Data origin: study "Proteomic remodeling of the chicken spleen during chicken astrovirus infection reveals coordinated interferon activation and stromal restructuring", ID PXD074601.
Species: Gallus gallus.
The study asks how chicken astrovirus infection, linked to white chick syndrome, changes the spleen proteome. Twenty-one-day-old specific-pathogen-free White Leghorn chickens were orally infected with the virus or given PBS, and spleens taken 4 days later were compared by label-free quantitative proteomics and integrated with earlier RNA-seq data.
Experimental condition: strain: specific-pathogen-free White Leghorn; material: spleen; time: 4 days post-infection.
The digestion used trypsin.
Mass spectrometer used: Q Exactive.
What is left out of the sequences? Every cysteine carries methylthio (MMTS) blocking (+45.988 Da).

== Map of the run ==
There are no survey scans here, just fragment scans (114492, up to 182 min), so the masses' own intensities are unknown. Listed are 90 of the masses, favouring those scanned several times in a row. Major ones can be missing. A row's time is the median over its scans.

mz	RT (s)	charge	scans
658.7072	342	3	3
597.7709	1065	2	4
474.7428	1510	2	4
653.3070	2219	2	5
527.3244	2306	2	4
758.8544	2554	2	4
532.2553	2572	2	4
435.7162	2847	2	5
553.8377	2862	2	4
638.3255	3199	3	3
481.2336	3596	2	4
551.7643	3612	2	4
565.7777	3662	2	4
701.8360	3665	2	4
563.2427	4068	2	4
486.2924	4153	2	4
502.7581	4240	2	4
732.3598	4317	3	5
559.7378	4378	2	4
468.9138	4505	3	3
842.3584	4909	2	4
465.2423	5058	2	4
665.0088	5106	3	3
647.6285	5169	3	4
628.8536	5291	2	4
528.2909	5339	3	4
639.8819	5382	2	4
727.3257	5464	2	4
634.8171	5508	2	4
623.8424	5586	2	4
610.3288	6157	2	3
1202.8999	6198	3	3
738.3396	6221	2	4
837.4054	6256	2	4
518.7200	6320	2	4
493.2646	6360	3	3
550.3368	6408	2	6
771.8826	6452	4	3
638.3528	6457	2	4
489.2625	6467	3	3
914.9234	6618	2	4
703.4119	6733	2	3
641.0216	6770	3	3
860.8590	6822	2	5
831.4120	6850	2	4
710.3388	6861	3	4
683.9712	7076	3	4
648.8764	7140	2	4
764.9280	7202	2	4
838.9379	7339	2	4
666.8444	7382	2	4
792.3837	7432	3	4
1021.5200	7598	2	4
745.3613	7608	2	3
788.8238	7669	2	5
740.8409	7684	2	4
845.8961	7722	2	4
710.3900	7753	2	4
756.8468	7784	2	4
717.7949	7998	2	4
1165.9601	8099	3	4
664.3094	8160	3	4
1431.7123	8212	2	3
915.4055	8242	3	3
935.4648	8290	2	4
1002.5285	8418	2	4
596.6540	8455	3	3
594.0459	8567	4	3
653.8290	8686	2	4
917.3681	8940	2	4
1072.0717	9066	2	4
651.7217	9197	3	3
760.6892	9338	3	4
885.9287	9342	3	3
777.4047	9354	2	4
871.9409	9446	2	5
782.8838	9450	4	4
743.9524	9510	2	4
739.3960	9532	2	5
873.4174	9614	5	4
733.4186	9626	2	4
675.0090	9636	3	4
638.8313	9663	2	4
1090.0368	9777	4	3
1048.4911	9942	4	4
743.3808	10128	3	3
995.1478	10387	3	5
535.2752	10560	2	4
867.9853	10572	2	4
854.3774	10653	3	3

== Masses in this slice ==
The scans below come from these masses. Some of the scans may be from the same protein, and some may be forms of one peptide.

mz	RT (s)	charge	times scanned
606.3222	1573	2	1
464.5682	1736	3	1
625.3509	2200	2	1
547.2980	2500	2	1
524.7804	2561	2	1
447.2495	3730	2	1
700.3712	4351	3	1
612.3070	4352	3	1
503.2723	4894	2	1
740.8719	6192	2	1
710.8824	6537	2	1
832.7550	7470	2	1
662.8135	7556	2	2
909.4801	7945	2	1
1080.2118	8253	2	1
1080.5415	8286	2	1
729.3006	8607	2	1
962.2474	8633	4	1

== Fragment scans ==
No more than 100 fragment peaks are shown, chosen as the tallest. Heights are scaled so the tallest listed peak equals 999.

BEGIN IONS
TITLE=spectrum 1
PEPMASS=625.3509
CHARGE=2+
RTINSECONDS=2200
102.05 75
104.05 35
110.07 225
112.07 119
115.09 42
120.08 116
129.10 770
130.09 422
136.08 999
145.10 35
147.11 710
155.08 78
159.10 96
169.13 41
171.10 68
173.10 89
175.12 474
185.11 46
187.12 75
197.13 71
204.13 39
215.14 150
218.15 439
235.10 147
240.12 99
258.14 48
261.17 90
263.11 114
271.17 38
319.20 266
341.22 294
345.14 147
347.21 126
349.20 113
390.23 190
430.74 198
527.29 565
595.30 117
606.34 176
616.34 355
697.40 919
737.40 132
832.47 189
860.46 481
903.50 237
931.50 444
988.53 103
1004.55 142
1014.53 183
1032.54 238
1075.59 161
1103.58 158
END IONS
Assignment: RVVGDVAYATAK
Certainty: 85%
Next best: something else (confidence 15%)
Source protein: C-1-tetrahydrofolate synthase, cytoplasmic (MTHFD1, A0A8V0Z3G2)
Assignments:
129.10,y1-H2O+
130.09,y1-NH3+
136.08,imm. Y
147.11,y1+
218.15,y2+
319.20,y3+
349.20,b7++
430.74,b8++
527.29,b5+
616.34,p-H2O++
697.40,b7+
832.47,a8+
860.46,b8+
903.50,a9+
931.50,b9+
1004.55,a10+
1014.53,b10-H2O+
1032.54,b10+
1075.59,y11-H2O+
1103.58,b11+

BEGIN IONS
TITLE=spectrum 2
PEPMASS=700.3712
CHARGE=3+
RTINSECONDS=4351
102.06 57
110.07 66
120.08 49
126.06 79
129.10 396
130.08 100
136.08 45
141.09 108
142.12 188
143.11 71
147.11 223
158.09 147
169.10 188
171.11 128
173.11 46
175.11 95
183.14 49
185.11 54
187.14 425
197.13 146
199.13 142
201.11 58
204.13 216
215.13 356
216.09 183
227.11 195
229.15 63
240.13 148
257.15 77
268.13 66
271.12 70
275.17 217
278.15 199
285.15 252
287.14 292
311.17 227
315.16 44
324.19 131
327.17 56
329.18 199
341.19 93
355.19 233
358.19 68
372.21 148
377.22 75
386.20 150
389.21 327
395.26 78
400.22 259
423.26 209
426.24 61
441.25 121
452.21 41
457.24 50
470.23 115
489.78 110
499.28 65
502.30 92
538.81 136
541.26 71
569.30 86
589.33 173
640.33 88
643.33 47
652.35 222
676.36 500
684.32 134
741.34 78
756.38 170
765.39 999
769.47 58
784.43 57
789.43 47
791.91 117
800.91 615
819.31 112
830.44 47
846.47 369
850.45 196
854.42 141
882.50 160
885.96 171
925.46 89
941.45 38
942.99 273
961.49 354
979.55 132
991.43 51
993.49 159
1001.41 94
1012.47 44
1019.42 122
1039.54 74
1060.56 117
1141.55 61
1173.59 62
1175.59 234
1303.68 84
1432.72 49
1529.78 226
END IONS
Assignment: ITNAVAPEKDVDGLSSINAGK
Certainty: 99%
Source protein: C-1-tetrahydrofolate synthase, cytoplasmic (MTHFD1, A0A8V0Z3G2)
Assignments:
102.06,imm. E
147.11,y1+
171.11,internal-AV
197.13,b2-H2O+
204.13,y2+
215.13,b2+
275.17,y3+
285.15,internal-NAV
287.14,internal-TNA
311.17,b3-H2O+
329.18,b3+
386.20,internal-TNAV
389.21,y4+
400.22,b4+
426.24,internal-APEK
470.23,internal-PEKD
499.28,b5+
502.30,y5+
589.33,y6+
643.33,y13-H2O++
652.35,y13++
676.36,y7+
684.32,internal-PEKDVD
756.38,y15-H2O++
765.39,y15++
791.91,y16-H2O++
800.91,y16++
846.47,y9+
850.45,y17++
885.96,y18++
942.99,y19++
961.49,y10+
1039.54,b10+
1060.56,y11+
1175.59,y12+
1303.68,y13+
1432.72,y14+
1529.78,y15+

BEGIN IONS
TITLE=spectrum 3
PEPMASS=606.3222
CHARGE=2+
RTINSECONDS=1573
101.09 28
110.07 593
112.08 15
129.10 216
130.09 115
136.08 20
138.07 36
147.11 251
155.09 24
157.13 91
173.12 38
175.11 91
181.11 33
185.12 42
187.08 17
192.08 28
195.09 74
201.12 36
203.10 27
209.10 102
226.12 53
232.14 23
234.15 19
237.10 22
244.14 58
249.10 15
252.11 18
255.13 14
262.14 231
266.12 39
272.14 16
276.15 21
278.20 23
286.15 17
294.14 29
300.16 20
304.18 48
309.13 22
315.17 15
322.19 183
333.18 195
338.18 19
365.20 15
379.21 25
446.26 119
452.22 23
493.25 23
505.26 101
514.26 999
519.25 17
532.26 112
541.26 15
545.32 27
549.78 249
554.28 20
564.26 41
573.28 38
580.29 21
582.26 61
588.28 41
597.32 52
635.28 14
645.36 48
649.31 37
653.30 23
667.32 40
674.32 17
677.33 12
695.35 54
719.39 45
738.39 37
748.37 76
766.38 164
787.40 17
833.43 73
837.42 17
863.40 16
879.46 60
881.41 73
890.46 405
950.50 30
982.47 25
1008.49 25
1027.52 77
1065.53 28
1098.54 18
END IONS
Assignment: IAHGNSSVLADK
Certainty: 99%
Source protein: C-1-tetrahydrofolate synthase, cytoplasmic (MTHFD1, A0A8V0Z3G2)
Assignments:
110.07,imm. H
129.10,y1-H2O+
130.09,y1-NH3+
147.11,y1+
181.11,internal-AH-CO
195.09,internal-HG
209.10,internal-AH
262.14,y2+
266.12,internal-AHG
300.16,internal-LAD
304.18,b3-H2O+
309.13,internal-HGN
315.17,y3-H2O+
322.19,b3+
333.18,y3+
379.21,b4+
446.26,y4+
493.25,b5+
505.26,y10-H2O++
514.26,y10++
541.26,y11-NH3++
549.78,y11++
580.29,b6+
597.32,p-H2O++
649.31,b7-H2O+
667.32,b7+
719.39,y7+
738.39,a8+
748.37,b8-H2O+
766.38,b8+
833.43,y8+
879.46,b9+
890.46,y9+
950.50,b10+
1027.52,y10+
1065.53,b11+

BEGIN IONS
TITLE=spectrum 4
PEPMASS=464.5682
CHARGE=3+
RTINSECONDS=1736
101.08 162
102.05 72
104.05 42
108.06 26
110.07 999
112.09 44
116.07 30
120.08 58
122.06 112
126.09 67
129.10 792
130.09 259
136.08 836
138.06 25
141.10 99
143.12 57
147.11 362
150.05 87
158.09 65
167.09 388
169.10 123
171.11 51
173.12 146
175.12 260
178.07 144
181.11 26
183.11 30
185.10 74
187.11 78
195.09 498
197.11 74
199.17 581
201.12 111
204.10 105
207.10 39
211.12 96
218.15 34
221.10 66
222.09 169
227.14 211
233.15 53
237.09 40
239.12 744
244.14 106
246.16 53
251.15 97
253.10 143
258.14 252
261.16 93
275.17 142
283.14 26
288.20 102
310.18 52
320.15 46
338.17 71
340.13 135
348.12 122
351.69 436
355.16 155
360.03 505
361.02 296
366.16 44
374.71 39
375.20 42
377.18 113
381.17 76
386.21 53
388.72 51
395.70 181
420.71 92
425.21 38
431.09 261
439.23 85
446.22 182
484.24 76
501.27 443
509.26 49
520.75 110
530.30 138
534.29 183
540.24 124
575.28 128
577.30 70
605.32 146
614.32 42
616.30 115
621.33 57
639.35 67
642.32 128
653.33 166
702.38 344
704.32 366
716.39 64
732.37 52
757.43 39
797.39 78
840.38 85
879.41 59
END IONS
Assignment: THLSLSHDPEQK
Certainty: 99%
Source protein: C-1-tetrahydrofolate synthase, cytoplasmic (MTHFD1, A0A8V0Z3G2)
Assignments:
110.07,imm. H
130.09,y1-NH3+
147.11,y1+
211.12,a2+
221.10,b2-H2O+
239.12,b2+
275.17,y2+
355.16,internal-PEQ
377.18,y6++
386.21,y3-H2O+
425.21,internal-SLSH
439.23,b4+
446.22,b8++
484.24,y4-NH3+
501.27,y4+
520.75,y9++
577.30,y10++
616.30,y5+
621.33,b6-H2O+
639.35,b6+
840.38,y7+

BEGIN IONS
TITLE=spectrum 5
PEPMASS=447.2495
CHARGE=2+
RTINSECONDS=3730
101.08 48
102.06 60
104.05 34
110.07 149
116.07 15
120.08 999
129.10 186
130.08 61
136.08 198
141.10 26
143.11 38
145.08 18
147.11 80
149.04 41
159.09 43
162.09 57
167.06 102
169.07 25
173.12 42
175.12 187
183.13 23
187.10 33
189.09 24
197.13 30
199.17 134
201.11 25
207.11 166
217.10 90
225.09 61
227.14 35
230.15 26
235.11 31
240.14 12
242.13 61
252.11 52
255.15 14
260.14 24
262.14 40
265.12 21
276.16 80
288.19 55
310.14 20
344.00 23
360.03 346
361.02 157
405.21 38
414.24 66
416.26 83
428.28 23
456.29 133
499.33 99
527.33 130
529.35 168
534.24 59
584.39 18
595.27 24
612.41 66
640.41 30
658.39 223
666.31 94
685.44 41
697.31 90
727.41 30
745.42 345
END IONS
Assignment: FSEIQIR selected as M+1
Certainty: 95%
Source protein: C-1-tetrahydrofolate synthase, cytoplasmic (MTHFD1, A0A8V0Z3G2)
Assignments:
102.06,imm. E
120.08,imm. F
175.12,y1+
207.11,a2+
235.11,b2+
416.26,y3+
529.35,y4+
658.39,y5+
727.41,y6-H2O+
745.42,y6+

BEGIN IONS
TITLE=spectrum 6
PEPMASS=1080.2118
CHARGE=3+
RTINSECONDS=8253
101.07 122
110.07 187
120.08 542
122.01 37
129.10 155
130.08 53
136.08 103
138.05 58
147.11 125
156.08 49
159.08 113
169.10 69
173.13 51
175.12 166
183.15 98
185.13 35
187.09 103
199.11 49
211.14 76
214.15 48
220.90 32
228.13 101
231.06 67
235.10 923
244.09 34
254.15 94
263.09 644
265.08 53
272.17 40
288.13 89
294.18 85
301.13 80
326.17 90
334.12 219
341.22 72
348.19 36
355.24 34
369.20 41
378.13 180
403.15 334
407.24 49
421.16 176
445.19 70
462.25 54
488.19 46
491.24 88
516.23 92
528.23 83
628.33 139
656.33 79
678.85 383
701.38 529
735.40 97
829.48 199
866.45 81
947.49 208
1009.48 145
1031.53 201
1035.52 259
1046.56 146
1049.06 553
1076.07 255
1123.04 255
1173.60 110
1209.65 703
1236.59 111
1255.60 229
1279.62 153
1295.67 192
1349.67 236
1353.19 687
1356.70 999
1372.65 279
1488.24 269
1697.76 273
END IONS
Assignment: CIASLN(deam)GDPAVHGFIVQLPLDSDKPINTEK
Certainty: 90%
Source protein: C-1-tetrahydrofolate synthase, cytoplasmic (MTHFD1, A0A8V0Z3G2)
Assignments:
101.07,imm. Q
110.07,imm. H
120.08,imm. F
122.01,a1+
129.10,y1-H2O+
147.11,y1+
169.10,internal-PA
183.15,internal-LP-CO
185.13,internal-IA
211.14,internal-LP
228.13,internal-VQ
235.10,a2+
263.09,b2+
326.17,internal-PLD
334.12,b3+
341.22,internal-IVQ
403.15,b4-H2O+
421.16,b4+
462.25,internal-PAVHG
491.24,y4+
516.23,b5-H2O+
528.23,internal-PLDSD
656.33,internal-PLDSDK
678.85,y12++
701.38,y6+
735.40,y13++
829.48,y7+
1031.53,y9+
1076.07,y19++
1209.65,y22++
1295.67,y24++
1353.19,y25++
1356.70,y12+

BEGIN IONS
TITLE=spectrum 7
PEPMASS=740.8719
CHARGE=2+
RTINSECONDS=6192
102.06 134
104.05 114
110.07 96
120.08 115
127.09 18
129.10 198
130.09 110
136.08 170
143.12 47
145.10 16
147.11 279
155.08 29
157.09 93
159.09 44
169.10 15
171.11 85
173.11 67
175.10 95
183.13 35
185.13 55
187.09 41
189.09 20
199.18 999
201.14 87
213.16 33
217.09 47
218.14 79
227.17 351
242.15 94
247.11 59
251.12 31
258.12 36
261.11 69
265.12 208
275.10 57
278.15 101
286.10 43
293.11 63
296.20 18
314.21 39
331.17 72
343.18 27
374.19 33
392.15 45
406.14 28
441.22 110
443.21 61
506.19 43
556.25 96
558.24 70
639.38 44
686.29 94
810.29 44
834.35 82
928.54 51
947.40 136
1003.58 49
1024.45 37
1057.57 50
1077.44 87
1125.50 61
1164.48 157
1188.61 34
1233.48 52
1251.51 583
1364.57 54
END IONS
Assignment: EYMEENLQLLAK
Certainty: 45%
Next best: something else (confidence 55%)
Source protein: C-1-tetrahydrofolate synthase, cytoplasmic (MTHFD1, A0A8V0Z3G2), if the peptide is right
Assignments:
102.06,a1+
104.05,imm. M
130.09,y1-NH3+
136.08,imm. Y
265.12,a2+
275.10,b2-H2O+
293.11,b2+
314.21,y3-NH3+
406.14,b3-H2O+
928.54,y8+
1057.57,y9+
1188.61,y10+

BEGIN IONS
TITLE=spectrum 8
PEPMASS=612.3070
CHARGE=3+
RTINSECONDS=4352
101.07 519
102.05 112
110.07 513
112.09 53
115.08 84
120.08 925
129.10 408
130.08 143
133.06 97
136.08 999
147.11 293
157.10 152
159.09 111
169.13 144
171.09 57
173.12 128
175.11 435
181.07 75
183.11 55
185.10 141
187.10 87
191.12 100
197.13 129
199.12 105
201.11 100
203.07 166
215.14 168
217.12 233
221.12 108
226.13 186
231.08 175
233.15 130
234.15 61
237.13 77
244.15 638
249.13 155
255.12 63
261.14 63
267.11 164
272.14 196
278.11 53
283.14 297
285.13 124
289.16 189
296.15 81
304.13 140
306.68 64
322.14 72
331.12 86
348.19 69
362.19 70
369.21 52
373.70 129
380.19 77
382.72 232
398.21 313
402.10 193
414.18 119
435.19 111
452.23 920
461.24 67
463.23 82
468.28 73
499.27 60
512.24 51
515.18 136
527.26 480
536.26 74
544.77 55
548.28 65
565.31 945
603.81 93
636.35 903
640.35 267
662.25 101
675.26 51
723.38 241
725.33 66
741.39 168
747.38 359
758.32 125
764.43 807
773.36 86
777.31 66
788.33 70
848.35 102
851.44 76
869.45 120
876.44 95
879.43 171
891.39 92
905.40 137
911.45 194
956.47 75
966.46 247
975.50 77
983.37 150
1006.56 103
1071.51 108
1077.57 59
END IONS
Assignment: IFHELTQSDQALYNR
Certainty: 99%
Source protein: C-1-tetrahydrofolate synthase, cytoplasmic (MTHFD1, A0A8V0Z3G2)
Assignments:
102.05,imm. E
110.07,imm. H
112.09,imm. R-NH3
120.08,imm. F
136.08,imm. Y
203.07,internal-SD
215.14,internal-LT
267.11,internal-HE
278.11,internal-YN
289.16,y2+
331.12,internal-QSD
348.19,internal-ALY
380.19,internal-HEL
414.18,internal-FHE
452.23,y3+
499.27,a4+
527.26,b4+
536.26,b9++
548.28,y4-NH3+
565.31,y4+
636.35,y5+
640.35,b5+
723.38,b6-H2O+
741.39,b6+
747.38,y6-NH3+
851.44,b7-H2O+
869.45,b7+
879.43,y7+
966.46,y8+
1071.51,b9+

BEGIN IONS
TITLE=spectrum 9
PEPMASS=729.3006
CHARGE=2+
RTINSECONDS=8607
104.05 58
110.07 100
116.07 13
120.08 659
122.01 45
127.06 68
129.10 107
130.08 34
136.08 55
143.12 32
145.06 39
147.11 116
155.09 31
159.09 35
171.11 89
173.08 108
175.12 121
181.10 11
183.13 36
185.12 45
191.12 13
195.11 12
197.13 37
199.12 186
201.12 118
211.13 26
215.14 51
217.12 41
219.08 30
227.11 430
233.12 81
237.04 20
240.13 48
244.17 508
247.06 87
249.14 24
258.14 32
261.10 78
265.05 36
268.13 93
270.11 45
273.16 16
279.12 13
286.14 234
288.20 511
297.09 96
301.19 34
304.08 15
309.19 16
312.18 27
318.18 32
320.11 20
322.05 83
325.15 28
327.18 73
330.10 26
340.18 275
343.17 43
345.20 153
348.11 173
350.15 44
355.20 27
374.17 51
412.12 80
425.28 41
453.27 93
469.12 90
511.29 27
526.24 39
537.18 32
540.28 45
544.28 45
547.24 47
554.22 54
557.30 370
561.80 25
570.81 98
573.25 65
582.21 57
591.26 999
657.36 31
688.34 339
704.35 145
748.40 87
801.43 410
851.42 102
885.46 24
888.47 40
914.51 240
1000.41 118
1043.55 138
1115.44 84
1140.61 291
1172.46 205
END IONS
Assignment: GDLGDCFIPCTPK
Certainty: 99%
Source protein: C-1-tetrahydrofolate synthase, cytoplasmic (MTHFD1, A0A8V0Z3G2)
Assignments:
120.08,imm. F
145.06,a2+
147.11,y1+
244.17,y2+
258.14,a3+
268.13,b3-H2O+
286.14,b3+
322.05,internal-GDC
325.15,b4-H2O+
330.10,internal-PCT-H2O
343.17,b4+
348.11,internal-PCT
469.12,internal-GDCF
573.25,y5-H2O+
591.26,y5+
704.35,y6+
851.42,y7+
1000.41,y8+
1115.44,y9+
1172.46,y10+
Probable second peptide in the scan: LGFPEIIMPGDIR/2 at m/z 729.39, with b2+ 171.11, y2+ 288.20, b3+ 318.18, b5+ 544.28, y5+ 557.30, b6+ 657.36, y6+ 688.34, y7+ 801.43, y8+ 914.51, y9+ 1043.55, y10+ 1140.61

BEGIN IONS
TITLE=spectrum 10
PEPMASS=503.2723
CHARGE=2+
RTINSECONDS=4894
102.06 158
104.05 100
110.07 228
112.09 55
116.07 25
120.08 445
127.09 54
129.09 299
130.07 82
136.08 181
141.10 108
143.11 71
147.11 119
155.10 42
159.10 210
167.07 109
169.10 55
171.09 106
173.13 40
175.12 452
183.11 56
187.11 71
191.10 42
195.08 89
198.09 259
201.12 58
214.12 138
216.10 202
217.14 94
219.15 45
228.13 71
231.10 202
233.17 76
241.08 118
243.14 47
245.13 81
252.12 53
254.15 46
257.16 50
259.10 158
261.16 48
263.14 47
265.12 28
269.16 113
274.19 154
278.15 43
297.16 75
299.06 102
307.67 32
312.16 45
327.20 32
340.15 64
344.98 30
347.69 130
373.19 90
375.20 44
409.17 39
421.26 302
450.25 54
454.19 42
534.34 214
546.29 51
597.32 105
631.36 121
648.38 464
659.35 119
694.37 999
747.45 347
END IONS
Assignment: EEVNLFVR
Certainty: 99%
Source protein: C-1-tetrahydrofolate synthase, cytoplasmic (MTHFD1, A0A8V0Z3G2)
Assignments:
102.06,a1+
112.09,imm. R-NH3
120.08,imm. F
175.12,y1+
231.10,a2+
241.08,b2-H2O+
257.16,y2-NH3+
259.10,b2+
274.19,y2+
327.20,internal-VNL
340.15,b3-H2O+
375.20,internal-NLF
421.26,y3+
454.19,b4-H2O+
534.34,y4+
631.36,y5-NH3+
648.38,y5+
747.45,y6+

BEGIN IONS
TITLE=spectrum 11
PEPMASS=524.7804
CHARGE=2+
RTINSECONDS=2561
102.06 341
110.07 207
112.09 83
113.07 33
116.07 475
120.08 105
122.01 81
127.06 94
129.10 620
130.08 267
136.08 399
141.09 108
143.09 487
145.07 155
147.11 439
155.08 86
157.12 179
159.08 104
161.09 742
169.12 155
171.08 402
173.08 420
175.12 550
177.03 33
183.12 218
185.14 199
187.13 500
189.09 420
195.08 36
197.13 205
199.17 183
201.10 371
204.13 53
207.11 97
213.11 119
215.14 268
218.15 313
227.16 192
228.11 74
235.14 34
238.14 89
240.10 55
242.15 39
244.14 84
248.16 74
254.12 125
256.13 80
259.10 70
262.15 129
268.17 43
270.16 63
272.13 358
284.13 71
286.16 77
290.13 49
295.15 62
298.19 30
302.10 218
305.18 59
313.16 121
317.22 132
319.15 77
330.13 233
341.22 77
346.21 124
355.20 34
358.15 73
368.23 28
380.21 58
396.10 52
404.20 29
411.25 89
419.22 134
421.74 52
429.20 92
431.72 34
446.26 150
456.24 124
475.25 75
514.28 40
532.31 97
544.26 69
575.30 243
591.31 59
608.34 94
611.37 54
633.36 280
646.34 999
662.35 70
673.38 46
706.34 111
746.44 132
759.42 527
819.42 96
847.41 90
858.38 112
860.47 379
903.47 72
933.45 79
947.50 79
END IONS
Assignment: TSTLAEEVAK
Certainty: 99%
Source protein: C-1-tetrahydrofolate synthase, cytoplasmic (MTHFD1, A0A8V0Z3G2)
Assignments:
102.06,imm. E
147.11,y1+
161.09,a2+
189.09,b2+
218.15,y2+
272.13,b3-H2O+
290.13,b3+
317.22,y3+
330.13,internal-AEE
421.74,y8-H2O++
429.20,internal-AEEV
446.26,y4+
456.24,b5-H2O+
575.30,y5+
646.34,y6+
759.42,y7+
860.47,y8+
947.50,y9+

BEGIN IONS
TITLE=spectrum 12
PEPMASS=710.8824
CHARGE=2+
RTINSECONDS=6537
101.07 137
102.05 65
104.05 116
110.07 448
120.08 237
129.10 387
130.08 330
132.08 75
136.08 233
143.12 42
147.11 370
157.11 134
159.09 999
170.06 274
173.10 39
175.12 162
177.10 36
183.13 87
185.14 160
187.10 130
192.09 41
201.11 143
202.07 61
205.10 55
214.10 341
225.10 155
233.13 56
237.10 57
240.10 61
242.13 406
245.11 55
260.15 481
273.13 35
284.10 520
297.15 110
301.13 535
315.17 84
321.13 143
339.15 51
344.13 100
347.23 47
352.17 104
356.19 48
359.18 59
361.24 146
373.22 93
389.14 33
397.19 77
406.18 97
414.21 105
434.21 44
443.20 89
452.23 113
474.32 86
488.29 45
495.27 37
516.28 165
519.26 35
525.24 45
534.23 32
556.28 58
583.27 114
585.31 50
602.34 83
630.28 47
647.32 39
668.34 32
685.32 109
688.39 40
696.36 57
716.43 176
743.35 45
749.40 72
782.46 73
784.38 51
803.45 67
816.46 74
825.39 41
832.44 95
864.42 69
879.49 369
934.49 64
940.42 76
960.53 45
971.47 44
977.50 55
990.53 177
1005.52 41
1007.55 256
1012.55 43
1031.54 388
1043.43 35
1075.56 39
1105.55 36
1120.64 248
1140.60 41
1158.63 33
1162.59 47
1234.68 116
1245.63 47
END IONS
Assignment: WNIQYNQLTLK
Certainty: 99%
Source protein: C-1-tetrahydrofolate synthase, cytoplasmic (MTHFD1, A0A8V0Z3G2)
Assignments:
136.08,imm. Y
147.11,y1+
159.09,imm. W
273.13,a2+
284.10,b2-NH3+
301.13,b2+
356.19,internal-NIQ
397.19,b3-NH3+
414.21,b3+
495.27,y8-H2O++
519.26,internal-NIQY
525.24,b4-NH3+
534.23,internal-QYNQ
716.43,y6+
879.49,y7+
990.53,y8-NH3+
1007.55,y8+
1120.64,y9+
1234.68,y10+
Probable second peptide in the scan: HSNLMLEDLDKTQDDLLK/3 at m/z 710.02, with b4+ 452.23, b7+ 825.39, y7+ 832.44, b8+ 940.42, y8+ 960.53, y9+ 1075.56

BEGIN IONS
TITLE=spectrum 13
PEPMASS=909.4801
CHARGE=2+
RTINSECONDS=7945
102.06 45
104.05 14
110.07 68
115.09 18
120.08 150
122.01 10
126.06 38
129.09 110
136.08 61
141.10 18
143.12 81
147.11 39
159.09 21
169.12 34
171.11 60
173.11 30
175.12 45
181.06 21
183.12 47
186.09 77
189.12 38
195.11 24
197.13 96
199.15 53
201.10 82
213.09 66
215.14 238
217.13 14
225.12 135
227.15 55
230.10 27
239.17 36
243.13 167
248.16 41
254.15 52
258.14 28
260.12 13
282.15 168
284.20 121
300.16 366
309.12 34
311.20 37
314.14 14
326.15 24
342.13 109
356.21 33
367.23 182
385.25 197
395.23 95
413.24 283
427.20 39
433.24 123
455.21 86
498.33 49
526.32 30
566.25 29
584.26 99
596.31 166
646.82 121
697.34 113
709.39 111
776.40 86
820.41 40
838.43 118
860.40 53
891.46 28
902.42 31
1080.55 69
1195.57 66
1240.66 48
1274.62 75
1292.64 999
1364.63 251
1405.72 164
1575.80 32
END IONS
Assignment: EIGLLPDEIELYGQTK
Certainty: 99%
Source protein: C-1-tetrahydrofolate synthase, cytoplasmic (MTHFD1, A0A8V0Z3G2)
Assignments:
102.06,a1+
136.08,imm. Y
143.12,internal-IG-CO
147.11,y1+
171.11,internal-IG
186.09,internal-GQ
213.09,internal-PD
215.14,a2+
225.12,b2-H2O+
243.13,b2+
248.16,y2+
282.15,b3-H2O+
284.20,internal-IGL
300.16,b3+
342.13,internal-PDE
385.25,a4+
395.23,b4-H2O+
413.24,b4+
433.24,y4+
455.21,internal-LPDE
498.33,a5+
526.32,b5+
584.26,internal-PDEIE
596.31,y5+
646.82,y11++
697.34,internal-PDEIEL
709.39,y6+
838.43,y7+
1080.55,y9+
1274.62,y11-H2O+
1292.64,y11+
1405.72,y12+

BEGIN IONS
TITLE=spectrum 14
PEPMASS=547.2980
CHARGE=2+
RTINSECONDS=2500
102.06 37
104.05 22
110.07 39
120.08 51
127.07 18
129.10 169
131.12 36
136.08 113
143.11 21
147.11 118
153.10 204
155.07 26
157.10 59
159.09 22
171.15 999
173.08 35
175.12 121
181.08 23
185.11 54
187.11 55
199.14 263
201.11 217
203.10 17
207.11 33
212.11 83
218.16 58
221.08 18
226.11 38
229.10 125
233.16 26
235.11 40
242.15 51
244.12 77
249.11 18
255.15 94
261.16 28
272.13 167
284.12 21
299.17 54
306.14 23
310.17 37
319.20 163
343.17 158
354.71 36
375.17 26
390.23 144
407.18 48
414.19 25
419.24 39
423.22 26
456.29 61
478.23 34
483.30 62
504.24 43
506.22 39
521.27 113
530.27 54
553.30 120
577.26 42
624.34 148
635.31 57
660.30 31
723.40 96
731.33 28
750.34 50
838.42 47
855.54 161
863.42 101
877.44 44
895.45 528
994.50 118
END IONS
Assignment: VVGDVAYATAK
Certainty: 99%
Source protein: C-1-tetrahydrofolate synthase, cytoplasmic (MTHFD1, A0A8V0Z3G2)
Assignments:
136.08,imm. Y
147.11,y1+
171.15,a2+
306.14,internal-AYA
319.20,y3+
390.23,y4+
553.30,y5+
624.34,y6+
723.40,y7+
838.42,y8+
877.44,y9-H2O+
895.45,y9+

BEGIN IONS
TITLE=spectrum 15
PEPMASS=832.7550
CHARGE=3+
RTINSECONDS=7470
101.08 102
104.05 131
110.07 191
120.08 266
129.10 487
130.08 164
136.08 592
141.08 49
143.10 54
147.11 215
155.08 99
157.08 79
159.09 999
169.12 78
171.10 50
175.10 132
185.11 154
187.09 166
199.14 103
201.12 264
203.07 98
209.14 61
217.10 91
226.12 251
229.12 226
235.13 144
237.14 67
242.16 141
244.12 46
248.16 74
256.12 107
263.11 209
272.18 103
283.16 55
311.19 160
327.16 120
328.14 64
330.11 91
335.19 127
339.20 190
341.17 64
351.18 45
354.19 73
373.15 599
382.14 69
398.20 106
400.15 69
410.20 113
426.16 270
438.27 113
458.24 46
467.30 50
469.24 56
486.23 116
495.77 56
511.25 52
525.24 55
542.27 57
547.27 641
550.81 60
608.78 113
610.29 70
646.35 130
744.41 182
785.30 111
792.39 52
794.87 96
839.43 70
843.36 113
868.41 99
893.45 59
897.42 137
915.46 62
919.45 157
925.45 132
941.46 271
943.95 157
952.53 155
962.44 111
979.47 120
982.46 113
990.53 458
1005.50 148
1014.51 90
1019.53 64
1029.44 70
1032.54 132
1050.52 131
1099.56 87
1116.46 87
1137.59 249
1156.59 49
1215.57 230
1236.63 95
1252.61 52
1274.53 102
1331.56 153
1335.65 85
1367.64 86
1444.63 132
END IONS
Assignment: GEWIKPGAIVIDCGINHVPDSTK selected as M+1
Certainty: 99%
Source protein: C-1-tetrahydrofolate synthase, cytoplasmic (MTHFD1, A0A8V0Z3G2)
Assignments:
110.07,imm. H
129.10,y1-H2O+
147.11,y1+
159.09,imm. W
217.10,y4-NH3++
248.16,y2+
335.19,y3+
339.20,internal-PGAI
351.18,internal-NHV
373.15,b3+
458.24,a4+
486.23,b4+
547.27,y5+
608.78,y11++
646.35,y6+
839.43,b8+
925.45,b17++
941.46,y18++
952.53,b9+
1005.50,y19++
1014.51,b19-H2O++
1050.52,y10-NH3+
1331.56,y12+
1444.63,y13+

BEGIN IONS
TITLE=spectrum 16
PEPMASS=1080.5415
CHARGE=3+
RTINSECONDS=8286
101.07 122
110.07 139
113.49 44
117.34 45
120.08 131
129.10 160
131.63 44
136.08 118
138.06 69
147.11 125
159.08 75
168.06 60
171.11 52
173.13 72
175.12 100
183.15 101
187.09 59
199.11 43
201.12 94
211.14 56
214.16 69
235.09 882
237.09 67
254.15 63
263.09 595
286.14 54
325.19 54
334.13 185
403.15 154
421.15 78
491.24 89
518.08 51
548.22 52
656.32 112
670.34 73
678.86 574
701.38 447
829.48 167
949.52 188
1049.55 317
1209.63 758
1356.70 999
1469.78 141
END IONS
Assignment: CIASLN(deam)GDPAVHGFIVQLPLDSDKPINTEK selected as M+1
Certainty: 90%
Source protein: C-1-tetrahydrofolate synthase, cytoplasmic (MTHFD1, A0A8V0Z3G2)
Assignments:
101.07,imm. Q
110.07,imm. H
120.08,imm. F
129.10,y1-H2O+
147.11,y1+
159.08,internal-AS
171.11,internal-AV
173.13,internal-SL-CO
183.15,internal-LP-CO
201.12,internal-SL
211.14,internal-LP
235.09,a2+
263.09,b2+
286.14,internal-LN(deam)G
325.19,internal-PIN
334.13,b3+
403.15,b4-H2O+
421.15,b4+
491.24,y4+
656.32,internal-PLDSDK
670.34,y12-NH3++
678.86,y12++
701.38,y6+
829.48,y7+
1209.63,y22++
1356.70,y12+
1469.78,y13+

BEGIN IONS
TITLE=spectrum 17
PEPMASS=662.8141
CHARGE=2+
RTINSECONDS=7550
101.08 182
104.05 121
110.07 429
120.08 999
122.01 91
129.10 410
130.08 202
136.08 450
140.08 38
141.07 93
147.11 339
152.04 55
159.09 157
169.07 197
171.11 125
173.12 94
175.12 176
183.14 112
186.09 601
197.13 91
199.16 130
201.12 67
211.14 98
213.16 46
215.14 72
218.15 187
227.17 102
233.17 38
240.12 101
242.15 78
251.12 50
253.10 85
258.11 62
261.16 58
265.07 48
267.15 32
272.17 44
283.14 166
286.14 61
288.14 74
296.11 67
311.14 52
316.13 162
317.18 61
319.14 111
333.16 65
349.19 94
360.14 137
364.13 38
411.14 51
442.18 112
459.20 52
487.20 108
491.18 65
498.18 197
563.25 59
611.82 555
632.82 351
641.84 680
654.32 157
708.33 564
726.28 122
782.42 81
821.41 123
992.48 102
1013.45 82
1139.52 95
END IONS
Assignment: QGFGNLPICMAK
Certainty: 99%
Source protein: C-1-tetrahydrofolate synthase, cytoplasmic (MTHFD1, A0A8V0Z3G2)
Assignments:
104.05,imm. M
120.08,imm. F
147.11,y1+
186.09,b2+
201.12,y2-NH3+
218.15,y2+
316.13,b3-NH3+
319.14,internal-FGN
333.16,b3+
349.19,y3+
360.14,internal-PIC
487.20,b5-NH3+
491.18,internal-PICM
498.18,y4+
708.33,y6+
821.41,y7+
992.48,y9+

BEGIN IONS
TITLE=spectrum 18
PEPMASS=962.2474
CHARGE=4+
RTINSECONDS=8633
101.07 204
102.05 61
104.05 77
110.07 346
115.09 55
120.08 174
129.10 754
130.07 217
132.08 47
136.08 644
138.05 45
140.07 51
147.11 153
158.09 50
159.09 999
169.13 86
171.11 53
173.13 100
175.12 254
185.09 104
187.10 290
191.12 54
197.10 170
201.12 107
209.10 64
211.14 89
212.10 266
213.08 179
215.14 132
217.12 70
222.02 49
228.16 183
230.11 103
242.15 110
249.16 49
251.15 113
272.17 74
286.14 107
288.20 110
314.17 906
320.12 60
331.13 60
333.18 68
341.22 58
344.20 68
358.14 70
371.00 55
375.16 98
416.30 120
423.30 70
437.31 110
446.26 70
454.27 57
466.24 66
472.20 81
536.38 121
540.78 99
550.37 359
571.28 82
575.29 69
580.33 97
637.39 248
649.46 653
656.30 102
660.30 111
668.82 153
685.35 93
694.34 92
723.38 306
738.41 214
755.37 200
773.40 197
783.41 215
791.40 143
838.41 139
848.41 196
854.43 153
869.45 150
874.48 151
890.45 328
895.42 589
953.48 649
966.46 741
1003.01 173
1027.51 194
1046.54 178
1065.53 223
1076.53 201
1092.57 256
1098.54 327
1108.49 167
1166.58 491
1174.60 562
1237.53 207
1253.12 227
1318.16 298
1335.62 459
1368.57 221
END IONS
Compared with scan 3, the neutral mass is about 2634.33 Da heavier. The peaks in common include scan 3's y1+, y3+, y4+, y9+ and y10+.
Assignment: DAVKPNLMQTLEGTPVFVHAGPFANIAHGNSSVLADK
Certainty: 90%
Source protein: C-1-tetrahydrofolate synthase, cytoplasmic (MTHFD1, A0A8V0Z3G2)
Assignments:
101.07,imm. Q
104.05,imm. M
110.07,imm. H
120.08,imm. F
129.10,y1-H2O+
147.11,y1+
286.14,b3+
333.18,y3+
344.20,internal-PVF
446.26,y4+
466.24,y14+++
540.78,b10-H2O++
738.41,b7+
783.41,y23+++
869.45,b8+
890.45,y9+
953.48,y19++
1003.01,y20++
1027.51,y10+
1076.53,y21++
1098.54,b10+
1174.60,y23++
1318.16,b25++
Probable second peptide in the scan: QTYLGDWYSVNWMEDSDMEDLRK/3 at m/z 961.09, with b2+ 230.11, y6+ 791.40, y9+ 1108.49, y10+ 1237.53, y11+ 1368.57

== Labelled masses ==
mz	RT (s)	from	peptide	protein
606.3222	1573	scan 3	IAHGNSSVLADK	MTHFD1
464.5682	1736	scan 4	THLSLSHDPEQK	MTHFD1
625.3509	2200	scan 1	RVVGDVAYATAK	MTHFD1
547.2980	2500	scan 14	VVGDVAYATAK	MTHFD1
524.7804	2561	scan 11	TSTLAEEVAK	MTHFD1
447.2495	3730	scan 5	FSEIQIR selected as M+1	MTHFD1
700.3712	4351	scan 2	ITNAVAPEKDVDGLSSINAGK	MTHFD1
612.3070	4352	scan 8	IFHELTQSDQALYNR	MTHFD1
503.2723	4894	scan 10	EEVNLFVR	MTHFD1
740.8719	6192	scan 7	EYMEENLQLLAK (only a guess)	MTHFD1, if the peptide is right
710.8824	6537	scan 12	WNIQYNQLTLK	MTHFD1
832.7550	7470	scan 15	GEWIKPGAIVIDCGINHVPDSTK selected as M+1	MTHFD1
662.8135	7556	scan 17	QGFGNLPICMAK	MTHFD1
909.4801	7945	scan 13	EIGLLPDEIELYGQTK	MTHFD1
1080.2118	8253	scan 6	CIASLN(deam)GDPAVHGFIVQLPLDSDKPINTEK	MTHFD1
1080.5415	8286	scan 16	CIASLN(deam)GDPAVHGFIVQLPLDSDKPINTEK selected as M+1	MTHFD1
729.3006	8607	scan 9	GDLGDCFIPCTPK	MTHFD1
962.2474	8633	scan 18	DAVKPNLMQTLEGTPVFVHAGPFANIAHGNSSVLADK	MTHFD1

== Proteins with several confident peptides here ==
- Scans 1, 2, 3, 4, 5, 6, 8, 9, 10, 11, 12, 13, 14, 15, 16, 17 and 18: 16 peptides of C-1-tetrahydrofolate synthase, cytoplasmic (MTHFD1, A0A8V0Z3G2). These scans cover residues 86-136, 140-152, 201-210, 226-248, 253-264, 305-315, 339-354, 466-480, 491-497, 515-522, 619-655 and 857-880 of its 937 residues. Scan 7 may belong here too.